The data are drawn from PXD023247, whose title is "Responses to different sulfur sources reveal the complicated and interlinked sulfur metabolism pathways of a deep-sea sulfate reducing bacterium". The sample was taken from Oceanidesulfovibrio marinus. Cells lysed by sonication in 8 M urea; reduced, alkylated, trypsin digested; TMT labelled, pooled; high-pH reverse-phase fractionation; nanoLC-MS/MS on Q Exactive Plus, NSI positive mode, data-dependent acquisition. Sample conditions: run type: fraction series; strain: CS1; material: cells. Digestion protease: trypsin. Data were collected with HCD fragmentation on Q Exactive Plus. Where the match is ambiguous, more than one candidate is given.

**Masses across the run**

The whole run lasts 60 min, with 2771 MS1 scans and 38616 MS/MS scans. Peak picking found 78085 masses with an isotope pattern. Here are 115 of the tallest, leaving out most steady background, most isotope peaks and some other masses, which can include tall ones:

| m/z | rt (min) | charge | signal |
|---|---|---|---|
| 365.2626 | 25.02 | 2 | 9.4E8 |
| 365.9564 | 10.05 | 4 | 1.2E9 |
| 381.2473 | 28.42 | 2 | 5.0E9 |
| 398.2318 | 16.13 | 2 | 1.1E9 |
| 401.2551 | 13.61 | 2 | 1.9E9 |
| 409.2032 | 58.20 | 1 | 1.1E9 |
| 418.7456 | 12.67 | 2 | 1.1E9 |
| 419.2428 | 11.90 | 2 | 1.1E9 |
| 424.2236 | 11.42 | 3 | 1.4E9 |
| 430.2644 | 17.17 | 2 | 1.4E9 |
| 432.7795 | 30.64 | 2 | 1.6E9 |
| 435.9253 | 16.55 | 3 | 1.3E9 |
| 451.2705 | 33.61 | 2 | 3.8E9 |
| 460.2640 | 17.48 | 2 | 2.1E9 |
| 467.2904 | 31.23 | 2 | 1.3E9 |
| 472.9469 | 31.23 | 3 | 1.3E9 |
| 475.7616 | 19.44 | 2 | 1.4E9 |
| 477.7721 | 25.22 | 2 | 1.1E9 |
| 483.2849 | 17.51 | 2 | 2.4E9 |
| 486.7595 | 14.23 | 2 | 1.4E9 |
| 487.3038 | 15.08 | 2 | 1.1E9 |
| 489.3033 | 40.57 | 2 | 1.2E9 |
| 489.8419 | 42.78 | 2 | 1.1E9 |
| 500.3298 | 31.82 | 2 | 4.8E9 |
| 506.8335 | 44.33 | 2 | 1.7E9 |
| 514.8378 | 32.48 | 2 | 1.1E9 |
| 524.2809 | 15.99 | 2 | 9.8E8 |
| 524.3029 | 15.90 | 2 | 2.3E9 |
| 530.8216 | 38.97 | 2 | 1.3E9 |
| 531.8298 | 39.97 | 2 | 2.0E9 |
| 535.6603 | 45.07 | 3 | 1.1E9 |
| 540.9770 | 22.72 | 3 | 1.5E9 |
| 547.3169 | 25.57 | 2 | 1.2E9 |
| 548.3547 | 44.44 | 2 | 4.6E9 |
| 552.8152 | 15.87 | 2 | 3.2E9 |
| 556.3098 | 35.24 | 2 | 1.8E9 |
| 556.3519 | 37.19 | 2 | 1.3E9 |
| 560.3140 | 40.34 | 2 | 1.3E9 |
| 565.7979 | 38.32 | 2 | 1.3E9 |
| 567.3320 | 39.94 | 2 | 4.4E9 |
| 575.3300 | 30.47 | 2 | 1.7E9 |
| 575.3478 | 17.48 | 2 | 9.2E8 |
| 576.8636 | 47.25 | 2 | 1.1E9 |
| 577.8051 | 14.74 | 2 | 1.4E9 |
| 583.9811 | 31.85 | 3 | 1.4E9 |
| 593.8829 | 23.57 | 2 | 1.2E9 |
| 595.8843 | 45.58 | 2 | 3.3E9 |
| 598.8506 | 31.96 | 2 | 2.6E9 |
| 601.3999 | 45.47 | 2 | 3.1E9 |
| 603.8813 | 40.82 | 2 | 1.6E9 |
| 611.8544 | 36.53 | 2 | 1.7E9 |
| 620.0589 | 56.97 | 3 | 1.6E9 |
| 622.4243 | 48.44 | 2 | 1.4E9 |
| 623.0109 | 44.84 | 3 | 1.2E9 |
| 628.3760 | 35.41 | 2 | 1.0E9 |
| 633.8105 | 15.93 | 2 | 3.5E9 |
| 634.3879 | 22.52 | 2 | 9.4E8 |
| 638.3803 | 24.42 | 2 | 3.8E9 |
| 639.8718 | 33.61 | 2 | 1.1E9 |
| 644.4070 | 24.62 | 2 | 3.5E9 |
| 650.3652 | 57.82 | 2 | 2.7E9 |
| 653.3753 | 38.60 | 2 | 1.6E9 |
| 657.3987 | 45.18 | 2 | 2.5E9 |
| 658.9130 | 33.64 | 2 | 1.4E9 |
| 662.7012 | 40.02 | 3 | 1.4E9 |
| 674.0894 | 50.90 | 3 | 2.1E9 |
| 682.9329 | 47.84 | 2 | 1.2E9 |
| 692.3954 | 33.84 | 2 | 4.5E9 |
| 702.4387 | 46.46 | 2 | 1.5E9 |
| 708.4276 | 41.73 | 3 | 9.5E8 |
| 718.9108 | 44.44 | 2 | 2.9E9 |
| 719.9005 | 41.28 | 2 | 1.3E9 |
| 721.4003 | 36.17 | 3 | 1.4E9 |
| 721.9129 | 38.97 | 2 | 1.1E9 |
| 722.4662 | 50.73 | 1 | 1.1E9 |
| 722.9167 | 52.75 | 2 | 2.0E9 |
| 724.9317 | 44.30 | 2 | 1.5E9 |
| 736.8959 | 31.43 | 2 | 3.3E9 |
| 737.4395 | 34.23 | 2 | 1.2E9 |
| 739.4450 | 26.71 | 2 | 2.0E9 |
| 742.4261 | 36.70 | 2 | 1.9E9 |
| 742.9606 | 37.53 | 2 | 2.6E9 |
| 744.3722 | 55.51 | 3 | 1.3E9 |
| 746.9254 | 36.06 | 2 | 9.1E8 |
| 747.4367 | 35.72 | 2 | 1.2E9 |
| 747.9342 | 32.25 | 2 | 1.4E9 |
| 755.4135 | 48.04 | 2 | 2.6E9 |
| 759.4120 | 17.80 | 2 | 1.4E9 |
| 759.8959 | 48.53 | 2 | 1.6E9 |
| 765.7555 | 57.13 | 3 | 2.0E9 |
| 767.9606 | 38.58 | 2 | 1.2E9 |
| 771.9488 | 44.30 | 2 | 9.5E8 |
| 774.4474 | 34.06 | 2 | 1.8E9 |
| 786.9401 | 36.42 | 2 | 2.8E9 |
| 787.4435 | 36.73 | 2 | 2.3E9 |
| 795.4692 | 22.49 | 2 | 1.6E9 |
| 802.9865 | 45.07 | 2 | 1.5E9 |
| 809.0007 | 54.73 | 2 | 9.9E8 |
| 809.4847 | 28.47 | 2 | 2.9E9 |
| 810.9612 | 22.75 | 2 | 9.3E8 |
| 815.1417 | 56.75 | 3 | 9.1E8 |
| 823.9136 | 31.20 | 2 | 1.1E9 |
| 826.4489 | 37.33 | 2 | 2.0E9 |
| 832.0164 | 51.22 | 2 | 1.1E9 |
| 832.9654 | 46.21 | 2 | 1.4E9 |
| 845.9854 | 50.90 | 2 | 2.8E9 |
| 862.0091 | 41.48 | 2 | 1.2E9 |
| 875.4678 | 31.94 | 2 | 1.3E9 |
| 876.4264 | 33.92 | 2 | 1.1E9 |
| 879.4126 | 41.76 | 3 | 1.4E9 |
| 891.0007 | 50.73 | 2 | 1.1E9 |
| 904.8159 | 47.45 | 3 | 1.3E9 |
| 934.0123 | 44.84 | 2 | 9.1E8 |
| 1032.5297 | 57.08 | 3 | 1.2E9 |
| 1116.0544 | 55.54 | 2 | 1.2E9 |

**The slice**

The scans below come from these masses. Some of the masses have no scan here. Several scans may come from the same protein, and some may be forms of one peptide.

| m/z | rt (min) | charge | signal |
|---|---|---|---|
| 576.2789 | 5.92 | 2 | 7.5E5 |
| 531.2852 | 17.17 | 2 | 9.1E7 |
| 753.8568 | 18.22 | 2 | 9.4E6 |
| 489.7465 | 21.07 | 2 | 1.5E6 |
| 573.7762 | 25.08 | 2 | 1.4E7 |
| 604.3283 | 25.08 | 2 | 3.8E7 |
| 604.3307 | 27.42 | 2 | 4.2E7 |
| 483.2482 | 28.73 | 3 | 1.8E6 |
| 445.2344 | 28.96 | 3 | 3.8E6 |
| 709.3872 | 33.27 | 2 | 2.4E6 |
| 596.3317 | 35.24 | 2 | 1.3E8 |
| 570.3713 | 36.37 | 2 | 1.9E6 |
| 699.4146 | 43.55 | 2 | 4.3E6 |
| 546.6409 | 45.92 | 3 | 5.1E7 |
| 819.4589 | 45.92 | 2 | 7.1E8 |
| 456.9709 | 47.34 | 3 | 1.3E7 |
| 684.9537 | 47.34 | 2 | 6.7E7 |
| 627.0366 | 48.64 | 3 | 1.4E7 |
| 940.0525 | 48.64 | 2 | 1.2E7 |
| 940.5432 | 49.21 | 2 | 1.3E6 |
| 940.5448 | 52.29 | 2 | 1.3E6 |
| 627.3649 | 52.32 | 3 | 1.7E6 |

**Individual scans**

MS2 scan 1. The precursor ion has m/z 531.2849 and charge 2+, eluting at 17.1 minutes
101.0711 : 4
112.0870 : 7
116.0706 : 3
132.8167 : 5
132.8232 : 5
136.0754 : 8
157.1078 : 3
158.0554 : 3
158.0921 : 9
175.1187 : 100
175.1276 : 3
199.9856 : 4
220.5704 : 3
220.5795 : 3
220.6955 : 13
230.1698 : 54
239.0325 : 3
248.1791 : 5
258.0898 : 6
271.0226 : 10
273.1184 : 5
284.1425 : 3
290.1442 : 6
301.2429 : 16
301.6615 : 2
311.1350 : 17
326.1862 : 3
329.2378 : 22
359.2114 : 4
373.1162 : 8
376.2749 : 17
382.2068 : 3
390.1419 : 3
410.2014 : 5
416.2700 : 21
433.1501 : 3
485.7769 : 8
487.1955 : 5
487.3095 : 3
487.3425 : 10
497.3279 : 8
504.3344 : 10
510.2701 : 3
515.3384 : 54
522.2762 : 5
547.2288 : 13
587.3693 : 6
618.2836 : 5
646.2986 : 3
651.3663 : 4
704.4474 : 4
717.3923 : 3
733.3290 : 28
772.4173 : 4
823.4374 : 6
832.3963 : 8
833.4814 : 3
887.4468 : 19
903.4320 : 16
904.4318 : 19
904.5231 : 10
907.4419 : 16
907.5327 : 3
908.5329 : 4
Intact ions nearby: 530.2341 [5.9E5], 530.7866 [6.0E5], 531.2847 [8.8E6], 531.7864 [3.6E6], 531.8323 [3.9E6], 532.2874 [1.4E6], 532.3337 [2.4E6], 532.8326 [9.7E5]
Explained peaks: 175.1187 is y1, 290.1442 is y2, 547.2288 is y4, 646.2986 is y5, 733.3290 is y6, 329.2378 is b1, 416.2700 is b2, 515.3384 is b3, 772.4173 is b5, 887.4468 is b6, 157.1078 is y1-H2O, 158.0921 is y1-NH3, 273.1184 is y2-NH3, 433.1501 is y3-NH3, 497.3279 is b3-H2O, 301.2429 is a1, 487.3425 is a3, 522.2762 is prec-H2O++, 258.0898 is int(PC(+57.02)), 373.1162 is int(PC(+57.02)D), 112.0870 is imm(R-NH3), 230.1698 is tag ion
Top candidate: (+229.16)-VSVPC(+57.02)DR (almost certain, 98%)
Protein: DUF177 domain-containing protein (DQK91_14880, A0A6P1ZDN3)

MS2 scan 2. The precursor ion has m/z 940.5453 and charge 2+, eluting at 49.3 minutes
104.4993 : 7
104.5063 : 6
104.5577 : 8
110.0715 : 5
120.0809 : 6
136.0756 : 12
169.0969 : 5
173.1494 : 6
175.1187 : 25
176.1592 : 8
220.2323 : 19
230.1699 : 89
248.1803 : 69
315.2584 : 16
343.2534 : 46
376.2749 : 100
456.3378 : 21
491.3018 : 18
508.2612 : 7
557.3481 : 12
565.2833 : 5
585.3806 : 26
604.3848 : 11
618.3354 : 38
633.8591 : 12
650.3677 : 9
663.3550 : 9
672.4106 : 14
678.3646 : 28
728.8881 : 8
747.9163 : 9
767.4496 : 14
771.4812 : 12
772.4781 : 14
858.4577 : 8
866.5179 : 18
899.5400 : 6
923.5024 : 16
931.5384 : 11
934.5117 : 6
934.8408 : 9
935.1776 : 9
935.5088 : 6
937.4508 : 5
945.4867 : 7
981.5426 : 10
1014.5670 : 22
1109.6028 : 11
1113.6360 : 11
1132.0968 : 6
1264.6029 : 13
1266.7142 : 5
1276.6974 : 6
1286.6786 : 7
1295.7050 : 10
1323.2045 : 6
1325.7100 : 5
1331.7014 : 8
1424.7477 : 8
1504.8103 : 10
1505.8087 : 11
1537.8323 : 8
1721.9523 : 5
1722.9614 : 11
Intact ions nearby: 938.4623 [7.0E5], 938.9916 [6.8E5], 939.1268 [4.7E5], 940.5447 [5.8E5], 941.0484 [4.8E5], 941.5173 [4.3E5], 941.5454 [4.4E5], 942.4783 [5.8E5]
Explained peaks: 376.2749 is y1, 491.3018 is y2, 604.3848 is y3, 767.4496 is y4, 866.5179 is y5, 981.5426 is y6, 1109.6028 is y7, 1295.7050 is y9, 1424.7477 is y10, 1537.8323 is y11, 343.2534 is b1, 456.3378 is b2, 585.3806 is b3, 672.4106 is b4, 771.4812 is b5, 899.5400 is b6, 1014.5670 is b7, 1113.6360 is b8, 1276.6974 is b9, 1504.8103 is b11, 315.2584 is a1, 931.5384 is prec-H2O++, 136.0756 is imm(Y), 230.1699 is tag ion, 1505.8087 is b11 isotope
Top candidate: (+229.16)-LIQ(+0.98)SVQDVYLDK(+229.16) (almost certain, 99%)
Protein: fructose-bisphosphate aldolase (E8L03_18205, A0ABX6NJE4)

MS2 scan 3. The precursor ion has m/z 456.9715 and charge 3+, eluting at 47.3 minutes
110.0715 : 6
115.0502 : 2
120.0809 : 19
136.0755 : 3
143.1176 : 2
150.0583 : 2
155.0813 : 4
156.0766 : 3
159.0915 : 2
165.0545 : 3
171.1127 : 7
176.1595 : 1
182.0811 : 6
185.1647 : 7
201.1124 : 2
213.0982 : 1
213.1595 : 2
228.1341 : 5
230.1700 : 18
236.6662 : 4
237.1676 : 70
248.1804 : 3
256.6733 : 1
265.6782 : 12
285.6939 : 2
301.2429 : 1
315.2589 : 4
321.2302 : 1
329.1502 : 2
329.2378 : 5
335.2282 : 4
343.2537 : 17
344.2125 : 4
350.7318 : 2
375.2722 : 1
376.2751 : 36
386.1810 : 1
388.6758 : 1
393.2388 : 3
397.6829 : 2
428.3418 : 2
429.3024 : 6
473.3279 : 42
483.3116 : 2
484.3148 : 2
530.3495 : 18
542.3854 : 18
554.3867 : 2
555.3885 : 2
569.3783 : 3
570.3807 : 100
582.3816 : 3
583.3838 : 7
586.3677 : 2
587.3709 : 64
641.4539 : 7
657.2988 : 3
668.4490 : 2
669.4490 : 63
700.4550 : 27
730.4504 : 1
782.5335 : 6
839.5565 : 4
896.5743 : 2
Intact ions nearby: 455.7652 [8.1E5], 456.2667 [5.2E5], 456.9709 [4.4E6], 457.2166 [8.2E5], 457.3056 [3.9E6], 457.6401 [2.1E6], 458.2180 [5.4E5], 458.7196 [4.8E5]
Explained peaks: 376.2751 is y1, 473.3279 is y2, 237.1676 is y2++, 530.3495 is y3, 265.6782 is y3++, 587.3709 is y4, 700.4550 is y5, 350.7318 is y5++, 343.2537 is b1, 570.3807 is b3, 669.4490 is b4, 782.5335 is b5, 839.5565 is b6, 896.5743 is b7, 315.2589 is a1, 429.3024 is a2, 542.3854 is a3, 641.4539 is a4, 115.0502 is int(GG), 143.1176 is int(LG-CO), 155.0813 is int(GP), 171.1127 is int(LG), 185.1647 is int(LV-CO), 213.1595 is int(LV), 228.1341 is int(NL), 230.1700 is tag ion
Top candidate: (+229.16)-LNLVLGGPK(+229.16) (almost certain, 99%)
Protein: Flagellar protein FliL (E8L03_14205, A0ABX6NM83)

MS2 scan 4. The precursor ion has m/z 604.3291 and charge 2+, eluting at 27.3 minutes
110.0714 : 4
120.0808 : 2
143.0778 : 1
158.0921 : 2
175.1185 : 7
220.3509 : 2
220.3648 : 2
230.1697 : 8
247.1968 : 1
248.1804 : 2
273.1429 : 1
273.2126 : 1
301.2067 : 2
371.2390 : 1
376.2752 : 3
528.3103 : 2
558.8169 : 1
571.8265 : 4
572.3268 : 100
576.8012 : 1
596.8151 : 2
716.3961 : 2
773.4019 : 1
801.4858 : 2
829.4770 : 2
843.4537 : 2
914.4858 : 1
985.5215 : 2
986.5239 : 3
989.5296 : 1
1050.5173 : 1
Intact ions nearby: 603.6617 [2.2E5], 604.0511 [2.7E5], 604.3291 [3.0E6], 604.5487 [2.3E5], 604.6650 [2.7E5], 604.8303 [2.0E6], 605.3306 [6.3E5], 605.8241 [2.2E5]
Explained peaks: 175.1185 is y1, 301.2067 is b1, 716.3961 is b6, 829.4770 is b7, 158.0921 is y1-NH3, 843.4537 is y9-CH4SO, 273.2126 is a1, 801.4858 is a7, 572.3268 is prec-CH4SO++, 230.1697 is tag ion
Top candidate: (+229.16)-AGGMGLIM(+15.99)GR (highly likely, 90%)
Protein: fructose-bisphosphate aldolase (E8L03_18205, A0ABX6NJE4)

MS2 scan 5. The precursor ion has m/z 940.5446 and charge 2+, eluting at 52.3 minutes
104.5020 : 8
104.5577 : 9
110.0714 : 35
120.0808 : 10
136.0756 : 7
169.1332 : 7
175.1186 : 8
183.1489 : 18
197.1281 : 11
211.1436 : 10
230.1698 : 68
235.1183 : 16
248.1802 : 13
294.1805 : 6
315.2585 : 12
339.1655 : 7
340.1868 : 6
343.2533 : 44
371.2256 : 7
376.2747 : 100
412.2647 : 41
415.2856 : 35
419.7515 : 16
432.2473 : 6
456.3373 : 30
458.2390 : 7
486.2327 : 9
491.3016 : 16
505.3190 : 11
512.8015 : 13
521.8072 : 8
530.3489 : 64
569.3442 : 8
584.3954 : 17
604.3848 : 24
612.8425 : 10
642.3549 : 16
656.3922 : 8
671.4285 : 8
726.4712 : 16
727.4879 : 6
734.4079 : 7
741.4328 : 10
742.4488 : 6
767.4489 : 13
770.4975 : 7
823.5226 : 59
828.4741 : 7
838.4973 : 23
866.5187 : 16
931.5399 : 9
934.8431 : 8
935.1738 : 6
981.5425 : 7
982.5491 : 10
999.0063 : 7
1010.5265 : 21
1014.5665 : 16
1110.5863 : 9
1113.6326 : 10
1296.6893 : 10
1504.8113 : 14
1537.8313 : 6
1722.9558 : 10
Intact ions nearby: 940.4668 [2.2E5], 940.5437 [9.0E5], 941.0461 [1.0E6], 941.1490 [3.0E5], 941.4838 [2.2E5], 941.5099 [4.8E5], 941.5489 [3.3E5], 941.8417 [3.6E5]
The same precursor as scan 2, but 3 min later. A modification may sit on another residue here, which would move the fragments between the two sites. Recurring here: that scan's b11, y1, y2, y3, y4, y5, y6 and y11.
Explained peaks: 376.2747 is y1, 491.3016 is y2, 604.3848 is y3, 767.4489 is y4, 866.5187 is y5, 981.5425 is y6, 1110.5863 is y7, 1296.6893 is y9, 1537.8313 is y11, 343.2533 is b1, 456.3373 is b2, 584.3954 is b3, 671.4285 is b4, 770.4975 is b5, 1014.5665 is b7, 1113.6326 is b8, 1504.8113 is b11, 315.2585 is a1, 931.5399 is prec-H2O++, 136.0756 is imm(Y), 230.1698 is tag ion
Top candidate: (+229.16)-LIQSVQ(+0.98)DVYLDK(+229.16) (almost certain, 99%)
Protein: fructose-bisphosphate aldolase (E8L03_18205, A0ABX6NJE4)

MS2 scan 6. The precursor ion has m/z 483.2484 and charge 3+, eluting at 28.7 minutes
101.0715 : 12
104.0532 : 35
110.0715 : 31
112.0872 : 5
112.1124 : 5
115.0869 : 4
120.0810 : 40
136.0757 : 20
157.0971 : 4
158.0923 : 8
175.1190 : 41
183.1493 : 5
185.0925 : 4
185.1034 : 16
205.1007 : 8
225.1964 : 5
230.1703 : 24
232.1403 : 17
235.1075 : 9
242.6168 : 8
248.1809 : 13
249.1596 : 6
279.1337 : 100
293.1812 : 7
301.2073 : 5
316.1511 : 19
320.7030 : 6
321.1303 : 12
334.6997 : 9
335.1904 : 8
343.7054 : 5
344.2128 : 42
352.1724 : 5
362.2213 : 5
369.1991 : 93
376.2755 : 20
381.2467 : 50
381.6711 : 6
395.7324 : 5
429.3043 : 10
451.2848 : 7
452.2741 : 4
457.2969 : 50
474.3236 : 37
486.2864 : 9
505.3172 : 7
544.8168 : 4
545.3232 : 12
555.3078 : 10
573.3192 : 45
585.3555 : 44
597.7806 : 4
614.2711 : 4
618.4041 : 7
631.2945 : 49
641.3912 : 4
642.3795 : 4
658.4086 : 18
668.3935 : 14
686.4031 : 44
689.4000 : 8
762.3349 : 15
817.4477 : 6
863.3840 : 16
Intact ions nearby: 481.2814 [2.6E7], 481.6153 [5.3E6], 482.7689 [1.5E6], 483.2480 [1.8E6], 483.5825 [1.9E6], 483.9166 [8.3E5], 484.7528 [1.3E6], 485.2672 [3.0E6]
Explained peaks: 175.1190 is y1, 232.1403 is y2, 369.1991 is y3, 185.1034 is y3++, 242.6168 is y4++, 631.2945 is y5, 316.1511 is y5++, 762.3349 is y6, 381.6711 is y6++, 863.3840 is y7, 344.2128 is b1, 457.2969 is b2, 585.3555 is b3, 686.4031 is b4, 817.4477 is b5, 158.0923 is y1-NH3, 352.1724 is y3-NH3, 614.2711 is y5-NH3, 668.3935 is b4-H2O, 429.3043 is a2, 658.4086 is a4, 101.0715 is imm(Q), 104.0532 is imm(M), 110.0715 is imm(H), 112.0872 is imm(R-NH3), 120.0810 is imm(F), 230.1703 is tag ion
Top candidate: (+229.16)-NLQTMFDHGR (almost certain, 99%)
Protein: fructose-bisphosphate aldolase (E8L03_18205, A0ABX6NJE4)

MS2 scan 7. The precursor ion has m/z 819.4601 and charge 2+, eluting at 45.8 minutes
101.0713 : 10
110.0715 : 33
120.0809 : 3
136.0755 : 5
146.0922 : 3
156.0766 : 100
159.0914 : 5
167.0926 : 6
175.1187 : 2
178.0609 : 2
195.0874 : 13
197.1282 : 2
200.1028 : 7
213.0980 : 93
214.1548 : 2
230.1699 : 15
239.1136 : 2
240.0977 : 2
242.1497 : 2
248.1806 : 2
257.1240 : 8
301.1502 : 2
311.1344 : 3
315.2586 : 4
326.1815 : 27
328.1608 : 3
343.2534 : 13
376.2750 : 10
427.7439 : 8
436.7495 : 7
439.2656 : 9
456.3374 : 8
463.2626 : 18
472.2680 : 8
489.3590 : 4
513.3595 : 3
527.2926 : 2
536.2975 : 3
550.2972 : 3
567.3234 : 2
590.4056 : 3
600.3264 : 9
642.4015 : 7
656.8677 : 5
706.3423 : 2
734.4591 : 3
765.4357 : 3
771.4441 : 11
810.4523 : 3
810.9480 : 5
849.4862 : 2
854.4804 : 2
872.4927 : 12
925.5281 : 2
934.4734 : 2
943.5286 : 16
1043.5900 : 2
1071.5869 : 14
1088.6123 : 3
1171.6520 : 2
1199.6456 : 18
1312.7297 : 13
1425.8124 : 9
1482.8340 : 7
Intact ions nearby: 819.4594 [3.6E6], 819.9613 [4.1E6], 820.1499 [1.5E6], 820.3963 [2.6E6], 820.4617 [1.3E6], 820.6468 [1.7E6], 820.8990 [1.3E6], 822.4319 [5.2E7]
Explained peaks: 156.0766 is y1, 213.0980 is y2, 326.1815 is y3, 439.2656 is y4, 567.3234 is y5, 343.2534 is b1, 456.3374 is b2, 513.3595 is b3, 642.4015 is b4, 771.4441 is b5, 872.4927 is b6, 943.5286 is b7, 1071.5869 is b8, 1199.6456 is b9, 1312.7297 is b10, 1425.8124 is b11, 1482.8340 is b12, 195.0874 is y2-H2O, 550.2972 is y5-NH3, 854.4804 is b6-H2O, 315.2586 is a1, 1043.5900 is a8, 1171.6520 is a9, 810.4523 is prec-H2O++, 810.9480 is prec-NH3++, 200.1028 is int(AQ), 214.1548 is int(QL-CO), 242.1497 is int(QL), 257.1240 is int(QQ), 301.1502 is int(TAQ), 328.1608 is int(AQQ), 101.0713 is imm(Q), 110.0715 is imm(H), 230.1699 is tag ion
Top candidate: (+229.16)-LLGEETAQQLLGH (almost certain, 99%)
Protein: fructose-bisphosphate aldolase (E8L03_18205, A0ABX6NJE4)

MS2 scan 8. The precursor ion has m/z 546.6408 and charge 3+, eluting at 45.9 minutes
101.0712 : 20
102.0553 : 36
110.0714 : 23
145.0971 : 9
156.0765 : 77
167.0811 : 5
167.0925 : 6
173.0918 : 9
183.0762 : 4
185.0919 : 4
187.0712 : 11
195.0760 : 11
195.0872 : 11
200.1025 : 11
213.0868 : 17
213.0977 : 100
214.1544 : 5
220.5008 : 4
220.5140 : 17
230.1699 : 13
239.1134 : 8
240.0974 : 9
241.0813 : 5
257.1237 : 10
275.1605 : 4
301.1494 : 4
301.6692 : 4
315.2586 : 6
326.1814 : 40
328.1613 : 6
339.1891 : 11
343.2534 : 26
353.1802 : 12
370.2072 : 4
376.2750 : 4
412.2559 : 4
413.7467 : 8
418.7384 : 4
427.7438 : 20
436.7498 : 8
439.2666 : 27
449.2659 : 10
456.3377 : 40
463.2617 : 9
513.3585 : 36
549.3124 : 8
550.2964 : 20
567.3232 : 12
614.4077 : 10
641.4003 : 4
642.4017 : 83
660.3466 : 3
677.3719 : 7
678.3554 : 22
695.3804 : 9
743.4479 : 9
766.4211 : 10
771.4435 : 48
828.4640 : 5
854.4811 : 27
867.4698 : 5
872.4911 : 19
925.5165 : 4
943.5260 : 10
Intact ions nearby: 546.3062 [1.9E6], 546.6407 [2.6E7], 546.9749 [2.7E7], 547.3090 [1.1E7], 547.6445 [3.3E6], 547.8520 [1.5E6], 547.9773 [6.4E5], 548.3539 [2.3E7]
Same neutral mass as scan 7, at another charge and at about the same time. The peaks in common include that scan's b5, b6, b7, y1, y2, y3, y4 and y5.
Explained peaks: 156.0765 is y1, 213.0977 is y2, 326.1814 is y3, 439.2666 is y4, 567.3232 is y5, 695.3804 is y6, 766.4211 is y7, 867.4698 is y8, 343.2534 is b1, 456.3377 is b2, 513.3585 is b3, 642.4017 is b4, 771.4435 is b5, 872.4911 is b6, 943.5260 is b7, 195.0872 is y2-H2O, 550.2964 is y5-NH3, 678.3554 is y6-NH3, 854.4811 is b6-H2O, 925.5165 is b7-H2O, 315.2586 is a1, 614.4077 is a4, 743.4479 is a5, 145.0971 is int(TA-CO), 173.0918 is int(TA), 187.0712 is int(GE), 200.1025 is int(AQ), 257.1237 is int(QQ), 301.1494 is int(TAQ), 328.1613 is int(AQQ), 370.2072 is int(QQL), 412.2559 is int(QLLG), 101.0712 is imm(Q), 102.0553 is imm(E), 110.0714 is imm(H), 230.1699 is tag ion
Top candidate: (+229.16)-LLGEETAQQLLGH (almost certain, 99%)
Protein: fructose-bisphosphate aldolase (E8L03_18205, A0ABX6NJE4)

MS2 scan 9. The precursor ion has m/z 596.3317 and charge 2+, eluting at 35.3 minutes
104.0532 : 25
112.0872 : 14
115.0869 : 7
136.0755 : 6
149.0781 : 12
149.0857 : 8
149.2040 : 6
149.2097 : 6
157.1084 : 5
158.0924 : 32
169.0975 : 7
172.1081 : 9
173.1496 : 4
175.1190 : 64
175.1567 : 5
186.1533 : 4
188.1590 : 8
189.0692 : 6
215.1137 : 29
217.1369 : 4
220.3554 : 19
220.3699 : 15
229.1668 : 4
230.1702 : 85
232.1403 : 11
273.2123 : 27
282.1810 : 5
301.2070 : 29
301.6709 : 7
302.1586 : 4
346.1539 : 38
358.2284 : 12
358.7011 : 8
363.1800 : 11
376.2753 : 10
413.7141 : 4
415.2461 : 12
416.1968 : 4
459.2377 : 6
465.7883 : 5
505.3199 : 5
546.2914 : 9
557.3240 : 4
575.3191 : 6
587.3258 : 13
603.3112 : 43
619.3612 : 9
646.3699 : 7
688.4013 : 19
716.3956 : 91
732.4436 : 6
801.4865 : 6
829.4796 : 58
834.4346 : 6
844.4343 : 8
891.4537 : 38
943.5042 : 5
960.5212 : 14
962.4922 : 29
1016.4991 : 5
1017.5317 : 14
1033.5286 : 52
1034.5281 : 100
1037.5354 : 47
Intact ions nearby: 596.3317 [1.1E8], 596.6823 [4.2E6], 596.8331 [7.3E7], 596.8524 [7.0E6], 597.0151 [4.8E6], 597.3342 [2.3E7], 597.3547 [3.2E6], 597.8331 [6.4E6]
Relative to scan 4, the neutral mass is about 15.99 Da lighter. Recurring here: scan 4's b1, b6, b7 and y1.
Explained peaks: 175.1190 is y1, 232.1403 is y2, 363.1800 is y3, 646.3699 is y6, 834.4346 is y8, 891.4537 is y9, 301.2070 is b1, 358.2284 is b2, 415.2461 is b3, 546.2914 is b4, 603.3112 is b5, 716.3956 is b6, 829.4796 is b7, 960.5212 is b8, 1017.5317 is b9, 157.1084 is y1-H2O, 158.0924 is y1-NH3, 215.1137 is y2-NH3, 346.1539 is y3-NH3, 459.2377 is y4-NH3, 273.2123 is a1, 575.3191 is a5, 688.4013 is a6, 801.4865 is a7, 587.3258 is prec-H2O++, 189.0692 is int(GM), 104.0532 is imm(M), 112.0872 is imm(R-NH3), 230.1702 is tag ion
Top candidate: (+229.16)-AGGMGLIMGR (almost certain, 99%)
Protein: fructose-bisphosphate aldolase (E8L03_18205, A0ABX6NJE4)

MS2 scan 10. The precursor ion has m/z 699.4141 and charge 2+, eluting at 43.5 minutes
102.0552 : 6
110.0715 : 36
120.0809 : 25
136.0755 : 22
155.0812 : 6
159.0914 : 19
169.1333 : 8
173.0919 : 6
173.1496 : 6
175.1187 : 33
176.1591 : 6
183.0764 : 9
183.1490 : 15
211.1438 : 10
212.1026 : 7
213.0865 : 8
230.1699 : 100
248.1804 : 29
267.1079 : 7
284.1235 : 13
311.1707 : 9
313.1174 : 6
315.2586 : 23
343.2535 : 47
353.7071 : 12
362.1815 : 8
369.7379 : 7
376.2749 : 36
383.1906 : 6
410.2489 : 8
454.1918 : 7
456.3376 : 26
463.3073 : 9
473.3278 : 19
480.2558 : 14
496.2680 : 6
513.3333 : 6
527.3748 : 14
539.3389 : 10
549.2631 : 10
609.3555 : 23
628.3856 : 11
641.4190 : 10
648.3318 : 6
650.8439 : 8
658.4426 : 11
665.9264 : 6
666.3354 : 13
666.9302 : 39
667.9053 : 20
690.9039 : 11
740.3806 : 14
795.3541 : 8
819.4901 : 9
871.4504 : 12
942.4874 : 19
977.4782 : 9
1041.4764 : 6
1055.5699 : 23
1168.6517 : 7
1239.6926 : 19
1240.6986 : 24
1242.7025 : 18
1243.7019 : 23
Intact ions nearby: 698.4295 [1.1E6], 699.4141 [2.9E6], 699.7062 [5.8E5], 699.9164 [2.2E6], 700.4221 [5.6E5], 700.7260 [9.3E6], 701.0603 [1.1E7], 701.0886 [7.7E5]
Explained peaks: 376.2749 is y1, 539.3389 is y2, 871.4504 is y4, 942.4874 is y5, 1055.5699 is y6, 343.2535 is b1, 456.3376 is b2, 527.3748 is b3, 641.4190 is b4, 740.3806 is y3-NH3, 315.2586 is a1, 690.9039 is prec-NH3++, 136.0755 is imm(Y), 159.0914 is imm(W), 230.1699 is tag ion
Top candidate: (+229.16)-LLANW(+31.99)YK(+229.16) (highly likely, 90%)
Protein: Glycosyltransferase family 4 protein (E8L03_13050, A0ABX6NJA2)

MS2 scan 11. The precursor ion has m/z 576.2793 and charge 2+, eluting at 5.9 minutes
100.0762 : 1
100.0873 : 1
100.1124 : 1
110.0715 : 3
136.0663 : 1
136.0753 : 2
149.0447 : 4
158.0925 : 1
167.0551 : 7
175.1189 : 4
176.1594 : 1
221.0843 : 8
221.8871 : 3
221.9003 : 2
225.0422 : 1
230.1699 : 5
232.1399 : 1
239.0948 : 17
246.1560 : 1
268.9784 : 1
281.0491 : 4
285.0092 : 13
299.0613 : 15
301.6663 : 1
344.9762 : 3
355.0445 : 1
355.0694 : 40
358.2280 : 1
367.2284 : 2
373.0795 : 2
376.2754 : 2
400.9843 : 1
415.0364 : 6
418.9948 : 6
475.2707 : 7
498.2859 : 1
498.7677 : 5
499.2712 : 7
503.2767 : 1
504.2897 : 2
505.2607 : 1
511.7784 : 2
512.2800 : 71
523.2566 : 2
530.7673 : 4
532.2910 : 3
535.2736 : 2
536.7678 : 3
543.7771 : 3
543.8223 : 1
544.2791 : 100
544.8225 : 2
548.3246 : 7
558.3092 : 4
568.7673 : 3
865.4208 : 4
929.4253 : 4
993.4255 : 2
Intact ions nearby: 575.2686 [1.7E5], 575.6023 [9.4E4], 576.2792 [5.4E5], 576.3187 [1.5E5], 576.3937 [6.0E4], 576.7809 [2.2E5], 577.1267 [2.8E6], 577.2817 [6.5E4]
Explained peaks: nothing assigned
Top candidate: none found

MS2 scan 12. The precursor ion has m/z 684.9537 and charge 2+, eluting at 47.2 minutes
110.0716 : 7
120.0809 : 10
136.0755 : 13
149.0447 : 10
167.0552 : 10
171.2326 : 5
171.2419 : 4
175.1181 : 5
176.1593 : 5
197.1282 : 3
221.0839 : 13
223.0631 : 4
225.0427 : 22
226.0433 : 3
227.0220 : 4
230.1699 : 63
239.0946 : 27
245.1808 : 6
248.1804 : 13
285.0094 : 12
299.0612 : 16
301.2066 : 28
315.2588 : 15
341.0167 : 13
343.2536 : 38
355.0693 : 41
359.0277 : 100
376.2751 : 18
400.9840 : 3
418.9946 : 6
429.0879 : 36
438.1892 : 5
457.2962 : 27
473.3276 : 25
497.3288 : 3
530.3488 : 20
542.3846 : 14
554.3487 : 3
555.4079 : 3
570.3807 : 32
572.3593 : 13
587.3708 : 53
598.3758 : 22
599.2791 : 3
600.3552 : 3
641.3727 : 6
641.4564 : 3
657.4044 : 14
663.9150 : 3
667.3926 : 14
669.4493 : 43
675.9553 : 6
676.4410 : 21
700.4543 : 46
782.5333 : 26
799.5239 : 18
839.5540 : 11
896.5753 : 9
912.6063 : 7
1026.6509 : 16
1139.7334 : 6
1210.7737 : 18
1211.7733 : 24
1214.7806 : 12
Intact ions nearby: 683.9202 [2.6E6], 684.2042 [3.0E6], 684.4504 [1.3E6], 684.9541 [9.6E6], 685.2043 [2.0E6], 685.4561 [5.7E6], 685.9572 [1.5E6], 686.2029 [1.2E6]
The same neutral mass as scan 3, at another charge and at about the same time. Recurring here: scan 3's b5, b6, b7, y1, y2, y3, y4 and y5.
Explained peaks: 376.2751 is y1, 473.3276 is y2, 530.3488 is y3, 587.3708 is y4, 700.4543 is y5, 799.5239 is y6, 912.6063 is y7, 1026.6509 is y8, 343.2536 is b1, 457.2962 is b2, 570.3807 is b3, 669.4493 is b4, 782.5333 is b5, 839.5540 is b6, 896.5753 is b7, 315.2588 is a1, 542.3846 is a3, 641.4564 is a4, 676.4410 is prec-NH3++, 230.1699 is tag ion
Top candidate: (+229.16)-LNLVLGGPK(+229.16) (almost certain, 99%)
Protein: Flagellar protein FliL (E8L03_14205, A0ABX6NM83)

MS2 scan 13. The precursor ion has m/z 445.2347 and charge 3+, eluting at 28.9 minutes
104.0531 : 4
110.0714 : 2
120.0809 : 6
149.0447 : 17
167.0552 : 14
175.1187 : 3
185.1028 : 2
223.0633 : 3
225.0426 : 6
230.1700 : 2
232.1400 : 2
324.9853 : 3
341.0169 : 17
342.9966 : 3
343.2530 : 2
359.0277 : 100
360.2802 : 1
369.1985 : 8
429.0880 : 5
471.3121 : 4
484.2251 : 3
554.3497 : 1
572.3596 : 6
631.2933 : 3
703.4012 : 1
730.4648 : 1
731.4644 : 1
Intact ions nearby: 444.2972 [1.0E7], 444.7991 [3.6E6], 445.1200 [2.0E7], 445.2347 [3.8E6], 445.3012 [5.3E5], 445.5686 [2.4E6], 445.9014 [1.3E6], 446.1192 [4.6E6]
Relative to scan 6, the neutral mass is about 114.04 Da lighter. Recurring here: that scan's y1, y2, y3, y3++ and y5. Shifted by that mass: scan 6's b2 to 343.2530 (b1 here), b3 to 471.3121 (b2 here), b4 to 572.3596 (b3 here), b5 to 703.4012 (b4 here).
Explained peaks: 175.1187 is y1, 232.1400 is y2, 369.1985 is y3, 185.1028 is y3++, 484.2251 is y4, 631.2933 is y5, 343.2530 is b1, 471.3121 is b2, 572.3596 is b3, 703.4012 is b4, 554.3497 is b3-H2O, 104.0531 is imm(M), 110.0714 is imm(H), 120.0809 is imm(F), 230.1700 is tag ion
Top candidate: (+229.16)-LQTMFDHGR (almost certain, 99%)
Protein: fructose-bisphosphate aldolase (E8L03_18205, A0ABX6NJE4)

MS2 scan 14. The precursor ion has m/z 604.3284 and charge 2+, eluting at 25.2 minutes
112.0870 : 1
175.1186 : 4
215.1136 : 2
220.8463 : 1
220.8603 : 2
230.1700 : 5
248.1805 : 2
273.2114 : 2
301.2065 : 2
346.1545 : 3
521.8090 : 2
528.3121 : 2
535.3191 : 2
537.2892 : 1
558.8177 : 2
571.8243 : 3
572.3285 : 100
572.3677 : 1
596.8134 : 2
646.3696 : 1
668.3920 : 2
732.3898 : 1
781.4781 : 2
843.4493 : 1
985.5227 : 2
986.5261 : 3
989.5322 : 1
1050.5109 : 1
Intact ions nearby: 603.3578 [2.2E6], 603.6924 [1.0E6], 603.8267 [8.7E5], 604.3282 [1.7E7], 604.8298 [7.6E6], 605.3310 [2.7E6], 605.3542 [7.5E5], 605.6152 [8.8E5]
Relative to scan 9, the neutral mass is about 15.99 Da heavier. Shared peaks include scan 9's b1, y1 and y6. Shifted by that mass: that scan's b6 to 732.3898.
Explained peaks: 175.1186 is y1, 646.3696 is y6, 301.2065 is b1, 732.3898 is b6, 215.1136 is y2-NH3, 346.1545 is y3-NH3, 572.3285 is y5-NH3, 843.4493 is y9-CH4SO, 668.3920 is b6-CH4SO, 781.4781 is b7-CH4SO, 273.2114 is a1, 112.0870 is imm(R-NH3), 230.1700 is tag ion
Top candidate: (+229.16)-AGGM(+15.99)GLIMGR (highly likely, 90%)
Protein: fructose-bisphosphate aldolase (E8L03_18205, A0ABX6NJE4)

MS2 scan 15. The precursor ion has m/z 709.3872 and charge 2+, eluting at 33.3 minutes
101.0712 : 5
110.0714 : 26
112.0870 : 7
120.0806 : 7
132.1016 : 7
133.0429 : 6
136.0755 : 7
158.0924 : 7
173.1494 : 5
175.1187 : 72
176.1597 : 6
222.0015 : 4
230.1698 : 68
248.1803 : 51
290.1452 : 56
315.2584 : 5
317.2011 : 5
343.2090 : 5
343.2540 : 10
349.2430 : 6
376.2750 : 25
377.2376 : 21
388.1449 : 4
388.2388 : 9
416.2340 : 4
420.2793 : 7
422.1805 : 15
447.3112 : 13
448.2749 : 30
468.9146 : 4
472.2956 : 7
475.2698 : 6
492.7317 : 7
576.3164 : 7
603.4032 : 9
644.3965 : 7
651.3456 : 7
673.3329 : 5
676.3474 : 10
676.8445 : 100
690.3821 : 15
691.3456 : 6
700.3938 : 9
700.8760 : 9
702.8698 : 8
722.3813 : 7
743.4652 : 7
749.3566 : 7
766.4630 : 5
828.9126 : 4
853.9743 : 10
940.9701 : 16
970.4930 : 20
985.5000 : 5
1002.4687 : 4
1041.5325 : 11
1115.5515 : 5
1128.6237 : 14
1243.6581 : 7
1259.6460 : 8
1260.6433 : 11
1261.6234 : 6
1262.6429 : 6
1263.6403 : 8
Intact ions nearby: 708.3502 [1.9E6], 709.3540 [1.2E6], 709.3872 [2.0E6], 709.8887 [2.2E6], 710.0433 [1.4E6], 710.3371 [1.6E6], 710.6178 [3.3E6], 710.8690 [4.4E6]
Explained peaks: 175.1187 is y1, 290.1452 is y2, 970.4930 is y9, 1041.5325 is y10, 377.2376 is b1, 448.2749 is b2, 644.3965 is b4, 743.4652 is b5, 1128.6237 is b9, 1243.6581 is b10, 158.0924 is y1-NH3, 388.1449 is y3-NH3, 349.2430 is a1, 420.2793 is a2, 700.8760 is prec-NH3++, 112.0870 is imm(R-NH3), 120.0806 is imm(F), 230.1698 is tag ion
Top candidate: (+229.16)-FAPVVNGVDDR (almost certain, 99%)
Protein: Glycosyltransferase family 4 protein (E8L03_13050, A0ABX6NJA2)

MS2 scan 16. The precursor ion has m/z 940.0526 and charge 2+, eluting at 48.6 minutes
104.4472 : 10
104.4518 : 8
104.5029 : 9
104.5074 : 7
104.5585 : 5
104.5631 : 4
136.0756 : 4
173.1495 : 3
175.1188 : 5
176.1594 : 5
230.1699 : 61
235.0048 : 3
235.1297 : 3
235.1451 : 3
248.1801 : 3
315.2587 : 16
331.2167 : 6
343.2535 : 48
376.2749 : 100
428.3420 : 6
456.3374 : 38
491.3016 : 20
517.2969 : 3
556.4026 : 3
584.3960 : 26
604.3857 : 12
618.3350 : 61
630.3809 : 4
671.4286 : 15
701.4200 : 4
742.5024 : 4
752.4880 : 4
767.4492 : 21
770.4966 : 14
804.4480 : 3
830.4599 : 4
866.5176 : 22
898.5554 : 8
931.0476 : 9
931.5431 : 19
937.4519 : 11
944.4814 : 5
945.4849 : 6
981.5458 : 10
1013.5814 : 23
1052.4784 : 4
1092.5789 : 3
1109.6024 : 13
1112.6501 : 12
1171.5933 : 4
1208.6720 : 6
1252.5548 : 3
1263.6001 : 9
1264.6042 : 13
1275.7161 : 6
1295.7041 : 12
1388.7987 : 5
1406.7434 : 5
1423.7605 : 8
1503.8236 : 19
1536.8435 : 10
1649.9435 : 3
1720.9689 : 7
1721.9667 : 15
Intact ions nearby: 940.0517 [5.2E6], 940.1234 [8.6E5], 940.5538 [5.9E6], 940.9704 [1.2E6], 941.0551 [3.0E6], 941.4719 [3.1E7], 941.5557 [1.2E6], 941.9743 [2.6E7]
Relative to scan 5, this peptide measures about 0.98 Da lighter. The peaks in common include that scan's b4, b5, y1, y2, y3, y4, y5 and y6. Shifted by that mass: that scan's b7 to 1013.5814, b8 to 1112.6501, b11 to 1503.8236, y7 to 1109.6024, y9 to 1295.7041.
Explained peaks: 376.2749 is y1, 491.3016 is y2, 604.3857 is y3, 767.4492 is y4, 866.5176 is y5, 981.5458 is y6, 1109.6024 is y7, 1208.6720 is y8, 1295.7041 is y9, 1423.7605 is y10, 1536.8435 is y11, 343.2535 is b1, 456.3374 is b2, 584.3960 is b3, 671.4286 is b4, 770.4966 is b5, 898.5554 is b6, 1013.5814 is b7, 1112.6501 is b8, 1275.7161 is b9, 1388.7987 is b10, 1503.8236 is b11, 1092.5789 is y7-NH3, 1406.7434 is y10-NH3, 752.4880 is b5-H2O, 315.2587 is a1, 428.3420 is a2, 556.4026 is a3, 742.5024 is a5, 931.0476 is prec-H2O++, 931.5431 is prec-NH3++, 136.0756 is imm(Y), 230.1699 is tag ion
Top candidate: (+229.16)-LIQSVQDVYLDK(+229.16) (almost certain, 99%)
Protein: fructose-bisphosphate aldolase (E8L03_18205, A0ABX6NJE4)

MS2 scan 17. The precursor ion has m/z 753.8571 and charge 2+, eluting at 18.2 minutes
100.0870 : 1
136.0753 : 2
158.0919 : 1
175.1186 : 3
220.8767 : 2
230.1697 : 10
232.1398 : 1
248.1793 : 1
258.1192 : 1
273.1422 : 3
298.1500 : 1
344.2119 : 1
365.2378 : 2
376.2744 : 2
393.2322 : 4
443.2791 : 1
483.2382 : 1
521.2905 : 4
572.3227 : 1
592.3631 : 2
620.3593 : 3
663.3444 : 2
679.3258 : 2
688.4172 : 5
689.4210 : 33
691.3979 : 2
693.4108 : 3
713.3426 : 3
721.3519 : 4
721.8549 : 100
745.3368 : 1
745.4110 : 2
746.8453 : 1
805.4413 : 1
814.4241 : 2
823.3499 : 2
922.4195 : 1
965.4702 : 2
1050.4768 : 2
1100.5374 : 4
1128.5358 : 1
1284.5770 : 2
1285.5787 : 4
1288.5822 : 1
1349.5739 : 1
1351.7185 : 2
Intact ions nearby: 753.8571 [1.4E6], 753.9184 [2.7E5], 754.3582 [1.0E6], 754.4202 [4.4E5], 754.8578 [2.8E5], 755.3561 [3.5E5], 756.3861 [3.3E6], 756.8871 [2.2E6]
Explained peaks: 175.1186 is y1, 232.1398 is y2, 393.2322 is b1, 521.2905 is b2, 620.3593 is b3, 691.3979 is b4, 805.4413 is b5, 965.4702 is b6, 1128.5358 is b7, 158.0919 is y1-NH3, 823.3499 is y7-CH4SO, 922.4195 is y8-CH4SO, 1050.4768 is y9-CH4SO, 365.2378 is a1, 592.3631 is a3, 1100.5374 is a7, 721.8549 is prec-CH4SO++, 745.3368 is prec-NH3++, 136.0753 is imm(Y), 230.1697 is tag ion
Top candidate: (+229.16)-YQVANC(+57.02)YM(+15.99)GR (highly likely, 90%)
Protein: fructose-bisphosphate aldolase (E8L03_18205, A0ABX6NJE4)

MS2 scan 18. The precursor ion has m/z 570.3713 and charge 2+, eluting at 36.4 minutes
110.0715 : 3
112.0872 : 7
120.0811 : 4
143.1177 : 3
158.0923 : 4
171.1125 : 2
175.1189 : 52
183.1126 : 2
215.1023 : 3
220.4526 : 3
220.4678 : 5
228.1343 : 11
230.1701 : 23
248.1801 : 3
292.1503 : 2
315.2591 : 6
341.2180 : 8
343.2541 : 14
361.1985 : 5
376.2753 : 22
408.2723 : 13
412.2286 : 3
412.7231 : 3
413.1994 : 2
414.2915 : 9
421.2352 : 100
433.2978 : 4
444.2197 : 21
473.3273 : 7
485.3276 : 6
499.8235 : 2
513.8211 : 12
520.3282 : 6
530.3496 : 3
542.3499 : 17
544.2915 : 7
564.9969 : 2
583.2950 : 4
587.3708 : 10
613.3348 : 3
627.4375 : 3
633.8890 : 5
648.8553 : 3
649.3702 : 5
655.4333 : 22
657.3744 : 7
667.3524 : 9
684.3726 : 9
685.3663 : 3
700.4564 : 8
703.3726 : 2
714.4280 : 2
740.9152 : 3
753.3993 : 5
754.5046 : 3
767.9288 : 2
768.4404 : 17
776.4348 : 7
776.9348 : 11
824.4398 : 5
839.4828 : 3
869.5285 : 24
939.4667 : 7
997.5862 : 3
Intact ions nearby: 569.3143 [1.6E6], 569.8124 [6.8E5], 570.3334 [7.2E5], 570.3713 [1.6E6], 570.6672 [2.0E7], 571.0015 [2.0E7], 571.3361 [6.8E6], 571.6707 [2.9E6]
Compared with scan 3, this peptide measures about 229.16 Da lighter. Shared peaks include scan 3's y1, y2, y3, y4 and y5. Moved by the same mass: scan 3's b3 to 341.2180.
Explained peaks: 376.2753 is y1, 473.3273 is y2, 530.3496 is y3, 587.3708 is y4, 700.4564 is y5, 228.1343 is b2, 341.2180 is b3, 230.1701 is tag ion
Top candidate: LNLVLGGPK(+229.16) (highly likely, 90%)
Protein: Flagellar protein FliL (E8L03_14205, A0ABX6NM83)

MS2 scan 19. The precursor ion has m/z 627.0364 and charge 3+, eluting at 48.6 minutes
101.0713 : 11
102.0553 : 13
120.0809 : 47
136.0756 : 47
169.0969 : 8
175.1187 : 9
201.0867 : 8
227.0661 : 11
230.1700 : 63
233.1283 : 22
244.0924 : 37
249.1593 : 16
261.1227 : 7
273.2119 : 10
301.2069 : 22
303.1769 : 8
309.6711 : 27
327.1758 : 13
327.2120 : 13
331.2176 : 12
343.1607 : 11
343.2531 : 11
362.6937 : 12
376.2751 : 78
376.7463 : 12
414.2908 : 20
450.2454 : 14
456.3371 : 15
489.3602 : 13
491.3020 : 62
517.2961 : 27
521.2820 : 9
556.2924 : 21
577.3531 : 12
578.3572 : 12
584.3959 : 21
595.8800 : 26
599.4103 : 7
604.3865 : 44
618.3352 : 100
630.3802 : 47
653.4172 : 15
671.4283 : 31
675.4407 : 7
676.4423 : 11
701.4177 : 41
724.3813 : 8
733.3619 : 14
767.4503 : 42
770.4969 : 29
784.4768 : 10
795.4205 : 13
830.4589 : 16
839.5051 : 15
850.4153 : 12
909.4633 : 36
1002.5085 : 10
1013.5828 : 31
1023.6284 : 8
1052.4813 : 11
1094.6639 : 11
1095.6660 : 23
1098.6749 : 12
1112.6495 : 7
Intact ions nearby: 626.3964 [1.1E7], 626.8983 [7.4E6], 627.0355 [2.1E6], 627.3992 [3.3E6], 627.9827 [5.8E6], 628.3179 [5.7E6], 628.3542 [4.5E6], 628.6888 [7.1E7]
The same neutral mass as scan 16, in a different charge state and at about the same time. The peaks in common include that scan's b4, b5, b7, b8, y1, y2, y3 and y4.
Explained peaks: 376.2751 is y1, 491.3020 is y2, 604.3865 is y3, 767.4503 is y4, 343.2531 is b1, 456.3371 is b2, 584.3959 is b3, 671.4283 is b4, 770.4969 is b5, 1013.5828 is b7, 1112.6495 is b8, 653.4172 is b4-H2O, 343.1607 is int(VQD), 101.0713 is imm(Q), 136.0756 is imm(Y), 230.1700 is tag ion
Top candidate: (+229.16)-LIQSVQDVYLDK(+229.16) (almost certain, 99%)
Protein: fructose-bisphosphate aldolase (E8L03_18205, A0ABX6NJE4)

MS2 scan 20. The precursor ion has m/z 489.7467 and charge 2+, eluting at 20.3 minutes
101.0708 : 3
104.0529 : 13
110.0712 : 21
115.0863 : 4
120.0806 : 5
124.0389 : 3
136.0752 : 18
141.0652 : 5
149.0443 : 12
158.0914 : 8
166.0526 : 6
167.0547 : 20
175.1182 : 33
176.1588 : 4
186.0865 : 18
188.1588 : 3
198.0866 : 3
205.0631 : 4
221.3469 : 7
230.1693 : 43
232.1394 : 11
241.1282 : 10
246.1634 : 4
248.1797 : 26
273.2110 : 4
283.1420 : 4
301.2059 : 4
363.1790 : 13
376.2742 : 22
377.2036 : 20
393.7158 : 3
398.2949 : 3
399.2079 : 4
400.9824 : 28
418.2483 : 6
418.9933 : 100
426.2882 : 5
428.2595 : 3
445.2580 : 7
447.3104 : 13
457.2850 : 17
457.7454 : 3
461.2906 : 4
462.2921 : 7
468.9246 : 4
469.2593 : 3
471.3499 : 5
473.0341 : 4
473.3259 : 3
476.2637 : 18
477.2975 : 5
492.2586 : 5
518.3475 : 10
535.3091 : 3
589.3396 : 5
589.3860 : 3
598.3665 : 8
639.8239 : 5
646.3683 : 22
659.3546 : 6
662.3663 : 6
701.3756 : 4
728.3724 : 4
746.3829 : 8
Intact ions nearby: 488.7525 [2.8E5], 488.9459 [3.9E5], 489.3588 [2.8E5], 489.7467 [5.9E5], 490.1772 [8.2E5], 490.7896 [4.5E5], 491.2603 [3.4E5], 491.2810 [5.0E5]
Relative to scan 9, the neutral mass is about 213.17 Da lighter. Shared peaks include scan 9's y1, y2, y3 and y6.
Explained peaks: 175.1182 is y1, 232.1394 is y2, 363.1790 is y3, 476.2637 is y4, 646.3683 is y6, 186.0865 is b3, 101.0708 is a2, 158.0914 is a3, 457.7454 is prec-CH4SO++, 104.0529 is imm(M)
Top candidate: AGGM(+15.99)GLIMGR (almost certain, 99%)
Protein: fructose-bisphosphate aldolase (E8L03_18205, A0ABX6NJE4)

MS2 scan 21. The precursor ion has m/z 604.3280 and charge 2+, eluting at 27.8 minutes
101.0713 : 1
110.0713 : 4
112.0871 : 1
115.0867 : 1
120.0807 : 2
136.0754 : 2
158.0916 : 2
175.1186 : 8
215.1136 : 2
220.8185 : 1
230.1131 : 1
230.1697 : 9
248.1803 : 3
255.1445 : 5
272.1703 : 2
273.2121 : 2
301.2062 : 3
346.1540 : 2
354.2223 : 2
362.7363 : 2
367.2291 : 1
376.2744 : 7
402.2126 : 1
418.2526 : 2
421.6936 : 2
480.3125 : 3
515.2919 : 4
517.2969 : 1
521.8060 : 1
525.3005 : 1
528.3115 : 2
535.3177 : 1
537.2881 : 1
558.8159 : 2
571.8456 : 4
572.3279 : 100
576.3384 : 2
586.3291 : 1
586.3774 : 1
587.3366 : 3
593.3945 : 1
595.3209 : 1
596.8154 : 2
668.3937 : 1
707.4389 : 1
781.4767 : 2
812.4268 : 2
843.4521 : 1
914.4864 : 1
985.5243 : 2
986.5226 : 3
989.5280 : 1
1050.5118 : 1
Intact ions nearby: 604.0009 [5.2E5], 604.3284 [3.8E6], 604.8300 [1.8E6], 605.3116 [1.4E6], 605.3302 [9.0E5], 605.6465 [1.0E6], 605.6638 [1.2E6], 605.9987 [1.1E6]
Explained peaks: 175.1186 is y1, 301.2062 is b1, 158.0916 is y1-NH3, 215.1136 is y2-NH3, 346.1540 is y3-NH3, 572.3279 is y5-NH3, 843.4521 is y9-CH4SO, 668.3937 is b6-CH4SO, 781.4767 is b7-CH4SO, 273.2121 is a1, 595.3209 is prec-H2O++, 112.0871 is imm(R-NH3), 230.1697 is tag ion
Top candidate: (+229.16)-AGGM(+15.99)GLIMGR (about even, 55%)
Protein: fructose-bisphosphate aldolase (E8L03_18205, A0ABX6NJE4), if the peptide is right

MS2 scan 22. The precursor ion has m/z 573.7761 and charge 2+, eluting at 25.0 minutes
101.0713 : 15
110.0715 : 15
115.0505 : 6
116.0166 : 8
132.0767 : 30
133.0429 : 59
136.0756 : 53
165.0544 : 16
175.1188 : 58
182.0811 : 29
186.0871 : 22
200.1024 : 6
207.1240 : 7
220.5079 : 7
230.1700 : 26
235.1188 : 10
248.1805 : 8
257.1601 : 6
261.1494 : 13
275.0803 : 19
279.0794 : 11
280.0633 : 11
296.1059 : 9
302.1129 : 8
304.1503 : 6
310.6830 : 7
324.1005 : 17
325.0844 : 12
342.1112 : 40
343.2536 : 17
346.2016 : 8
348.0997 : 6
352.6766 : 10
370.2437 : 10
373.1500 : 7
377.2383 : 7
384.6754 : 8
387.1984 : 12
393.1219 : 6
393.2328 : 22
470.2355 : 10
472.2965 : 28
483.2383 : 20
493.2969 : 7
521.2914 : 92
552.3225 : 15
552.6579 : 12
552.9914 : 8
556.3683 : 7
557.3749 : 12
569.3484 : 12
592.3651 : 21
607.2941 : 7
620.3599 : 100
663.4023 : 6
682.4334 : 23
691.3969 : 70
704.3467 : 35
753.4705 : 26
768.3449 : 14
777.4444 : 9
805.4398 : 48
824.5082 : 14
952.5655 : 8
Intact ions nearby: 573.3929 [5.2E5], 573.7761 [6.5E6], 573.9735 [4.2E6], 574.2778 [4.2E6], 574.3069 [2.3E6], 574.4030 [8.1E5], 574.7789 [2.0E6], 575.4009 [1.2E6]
Relative to scan 17, this peptide measures about 360.16 Da lighter. Recurring here: scan 17's b1, b2, b3, b4 and b5.
Explained peaks: 182.0811 is y1, 342.1112 is y2, 393.2328 is b1, 521.2914 is b2, 620.3599 is b3, 691.3969 is b4, 805.4398 is b5, 324.1005 is y2-H2O, 493.2969 is a2, 592.3651 is a3, 663.4023 is a4, 777.4444 is a5, 101.0713 is imm(Q), 133.0429 is imm(C(cam)), 136.0756 is imm(Y), 230.1700 is tag ion
Top candidate: (+229.16)-YQVANC(+57.02)Y (almost certain, 99%)
Protein: fructose-bisphosphate aldolase (E8L03_18205, A0ABX6NJE4)

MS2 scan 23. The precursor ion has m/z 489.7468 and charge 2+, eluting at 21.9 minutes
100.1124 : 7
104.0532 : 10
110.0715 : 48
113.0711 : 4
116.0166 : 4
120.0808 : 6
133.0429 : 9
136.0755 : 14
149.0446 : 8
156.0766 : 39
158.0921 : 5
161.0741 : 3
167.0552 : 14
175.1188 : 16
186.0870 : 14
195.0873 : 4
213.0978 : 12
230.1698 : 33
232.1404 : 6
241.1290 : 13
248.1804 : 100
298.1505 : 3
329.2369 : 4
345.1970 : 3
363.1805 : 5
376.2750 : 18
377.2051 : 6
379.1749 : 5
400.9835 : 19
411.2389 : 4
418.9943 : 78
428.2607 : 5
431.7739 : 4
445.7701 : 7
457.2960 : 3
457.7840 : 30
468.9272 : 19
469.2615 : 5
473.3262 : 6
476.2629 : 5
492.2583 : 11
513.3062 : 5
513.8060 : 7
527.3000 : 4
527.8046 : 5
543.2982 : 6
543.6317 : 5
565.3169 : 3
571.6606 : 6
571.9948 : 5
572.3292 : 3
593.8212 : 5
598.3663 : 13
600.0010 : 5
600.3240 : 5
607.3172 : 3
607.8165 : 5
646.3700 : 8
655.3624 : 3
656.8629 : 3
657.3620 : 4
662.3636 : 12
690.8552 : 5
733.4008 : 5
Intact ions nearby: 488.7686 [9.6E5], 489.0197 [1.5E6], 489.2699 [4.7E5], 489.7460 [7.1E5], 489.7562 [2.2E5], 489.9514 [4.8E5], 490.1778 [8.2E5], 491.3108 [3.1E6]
Explained peaks: 175.1188 is y1, 232.1404 is y2, 363.1805 is y3, 476.2629 is y4, 646.3700 is y6, 186.0870 is b3, 158.0921 is a3, 104.0532 is imm(M)
Top candidate: AGGM(+15.99)GLIMGR (about even, 45%) / AGGMGLIM(+15.99)GR (less likely, 35%)
Protein: fructose-bisphosphate aldolase (E8L03_18205, A0ABX6NJE4)

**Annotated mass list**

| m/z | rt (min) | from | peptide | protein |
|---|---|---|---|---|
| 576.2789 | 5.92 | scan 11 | no label | - |
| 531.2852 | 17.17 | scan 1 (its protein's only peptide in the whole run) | (+229.16)-VSVPC(+57.02)DR | DUF177 domain-containing protein (A0A6P1ZDN3) (rests on one peptide) |
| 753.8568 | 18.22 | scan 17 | (+229.16)-YQVANC(+57.02)YM(+15.99)GR | fructose-bisphosphate aldolase (A0ABX6NJE4) |
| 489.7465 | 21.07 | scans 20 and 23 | AGGM(+15.99)GLIMGR | fructose-bisphosphate aldolase (A0ABX6NJE4) |
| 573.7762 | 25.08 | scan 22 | (+229.16)-YQVANC(+57.02)Y | fructose-bisphosphate aldolase (A0ABX6NJE4) |
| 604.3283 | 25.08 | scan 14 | (+229.16)-AGGM(+15.99)GLIMGR | fructose-bisphosphate aldolase (A0ABX6NJE4) |
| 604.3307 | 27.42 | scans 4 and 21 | (+229.16)-AGGMGLIM(+15.99)GR | fructose-bisphosphate aldolase (A0ABX6NJE4) |
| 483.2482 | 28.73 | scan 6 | (+229.16)-NLQTMFDHGR | fructose-bisphosphate aldolase (A0ABX6NJE4) |
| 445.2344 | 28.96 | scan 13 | (+229.16)-LQTMFDHGR | fructose-bisphosphate aldolase (A0ABX6NJE4) |
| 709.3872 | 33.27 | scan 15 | (+229.16)-FAPVVNGVDDR | Glycosyltransferase family 4 protein (A0ABX6NJA2) |
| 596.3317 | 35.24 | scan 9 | (+229.16)-AGGMGLIMGR | fructose-bisphosphate aldolase (A0ABX6NJE4) |
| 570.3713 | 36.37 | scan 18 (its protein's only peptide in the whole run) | LNLVLGGPK(+229.16) | Flagellar protein FliL (A0ABX6NM83) (rests on one peptide) |
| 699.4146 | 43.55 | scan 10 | (+229.16)-LLANW(+31.99)YK(+229.16) | Glycosyltransferase family 4 protein (A0ABX6NJA2) |
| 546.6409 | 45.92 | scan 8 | (+229.16)-LLGEETAQQLLGH | fructose-bisphosphate aldolase (A0ABX6NJE4) |
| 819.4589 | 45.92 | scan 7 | (+229.16)-LLGEETAQQLLGH | fructose-bisphosphate aldolase (A0ABX6NJE4) |
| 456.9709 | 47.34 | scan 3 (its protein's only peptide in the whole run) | (+229.16)-LNLVLGGPK(+229.16) | Flagellar protein FliL (A0ABX6NM83) (rests on one peptide) |
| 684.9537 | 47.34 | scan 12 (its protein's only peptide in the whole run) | (+229.16)-LNLVLGGPK(+229.16) | Flagellar protein FliL (A0ABX6NM83) (rests on one peptide) |
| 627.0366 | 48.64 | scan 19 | (+229.16)-LIQSVQDVYLDK(+229.16) | fructose-bisphosphate aldolase (A0ABX6NJE4) |
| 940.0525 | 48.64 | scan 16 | (+229.16)-LIQSVQDVYLDK(+229.16) | fructose-bisphosphate aldolase (A0ABX6NJE4) |
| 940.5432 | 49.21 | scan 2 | (+229.16)-LIQ(+0.98)SVQDVYLDK(+229.16) | fructose-bisphosphate aldolase (A0ABX6NJE4) |
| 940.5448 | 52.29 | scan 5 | (+229.16)-LIQSVQ(+0.98)DVYLDK(+229.16) | fructose-bisphosphate aldolase (A0ABX6NJE4) |
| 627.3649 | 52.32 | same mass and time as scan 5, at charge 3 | (+229.16)-LIQSVQ(+0.98)DVYLDK(+229.16) | fructose-bisphosphate aldolase (A0ABX6NJE4) |

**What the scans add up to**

- Scans 2, 4, 5, 6, 7, 8, 9, 13, 14, 16, 17, 19, 20, 22 and 23: 7 peptides of fructose-bisphosphate aldolase (E8L03_18205, A0ABX6NJE4). These scans cover residues 7-19, 53-62, 275-284, 312-321 and 334-345 of its 350 residues. Scan 21 may belong here too.
- Scans 10 and 15: 2 peptides of Glycosyltransferase family 4 protein (E8L03_13050, A0ABX6NJA2). These scans cover residues 115-121 and 127-137 of its 321 residues.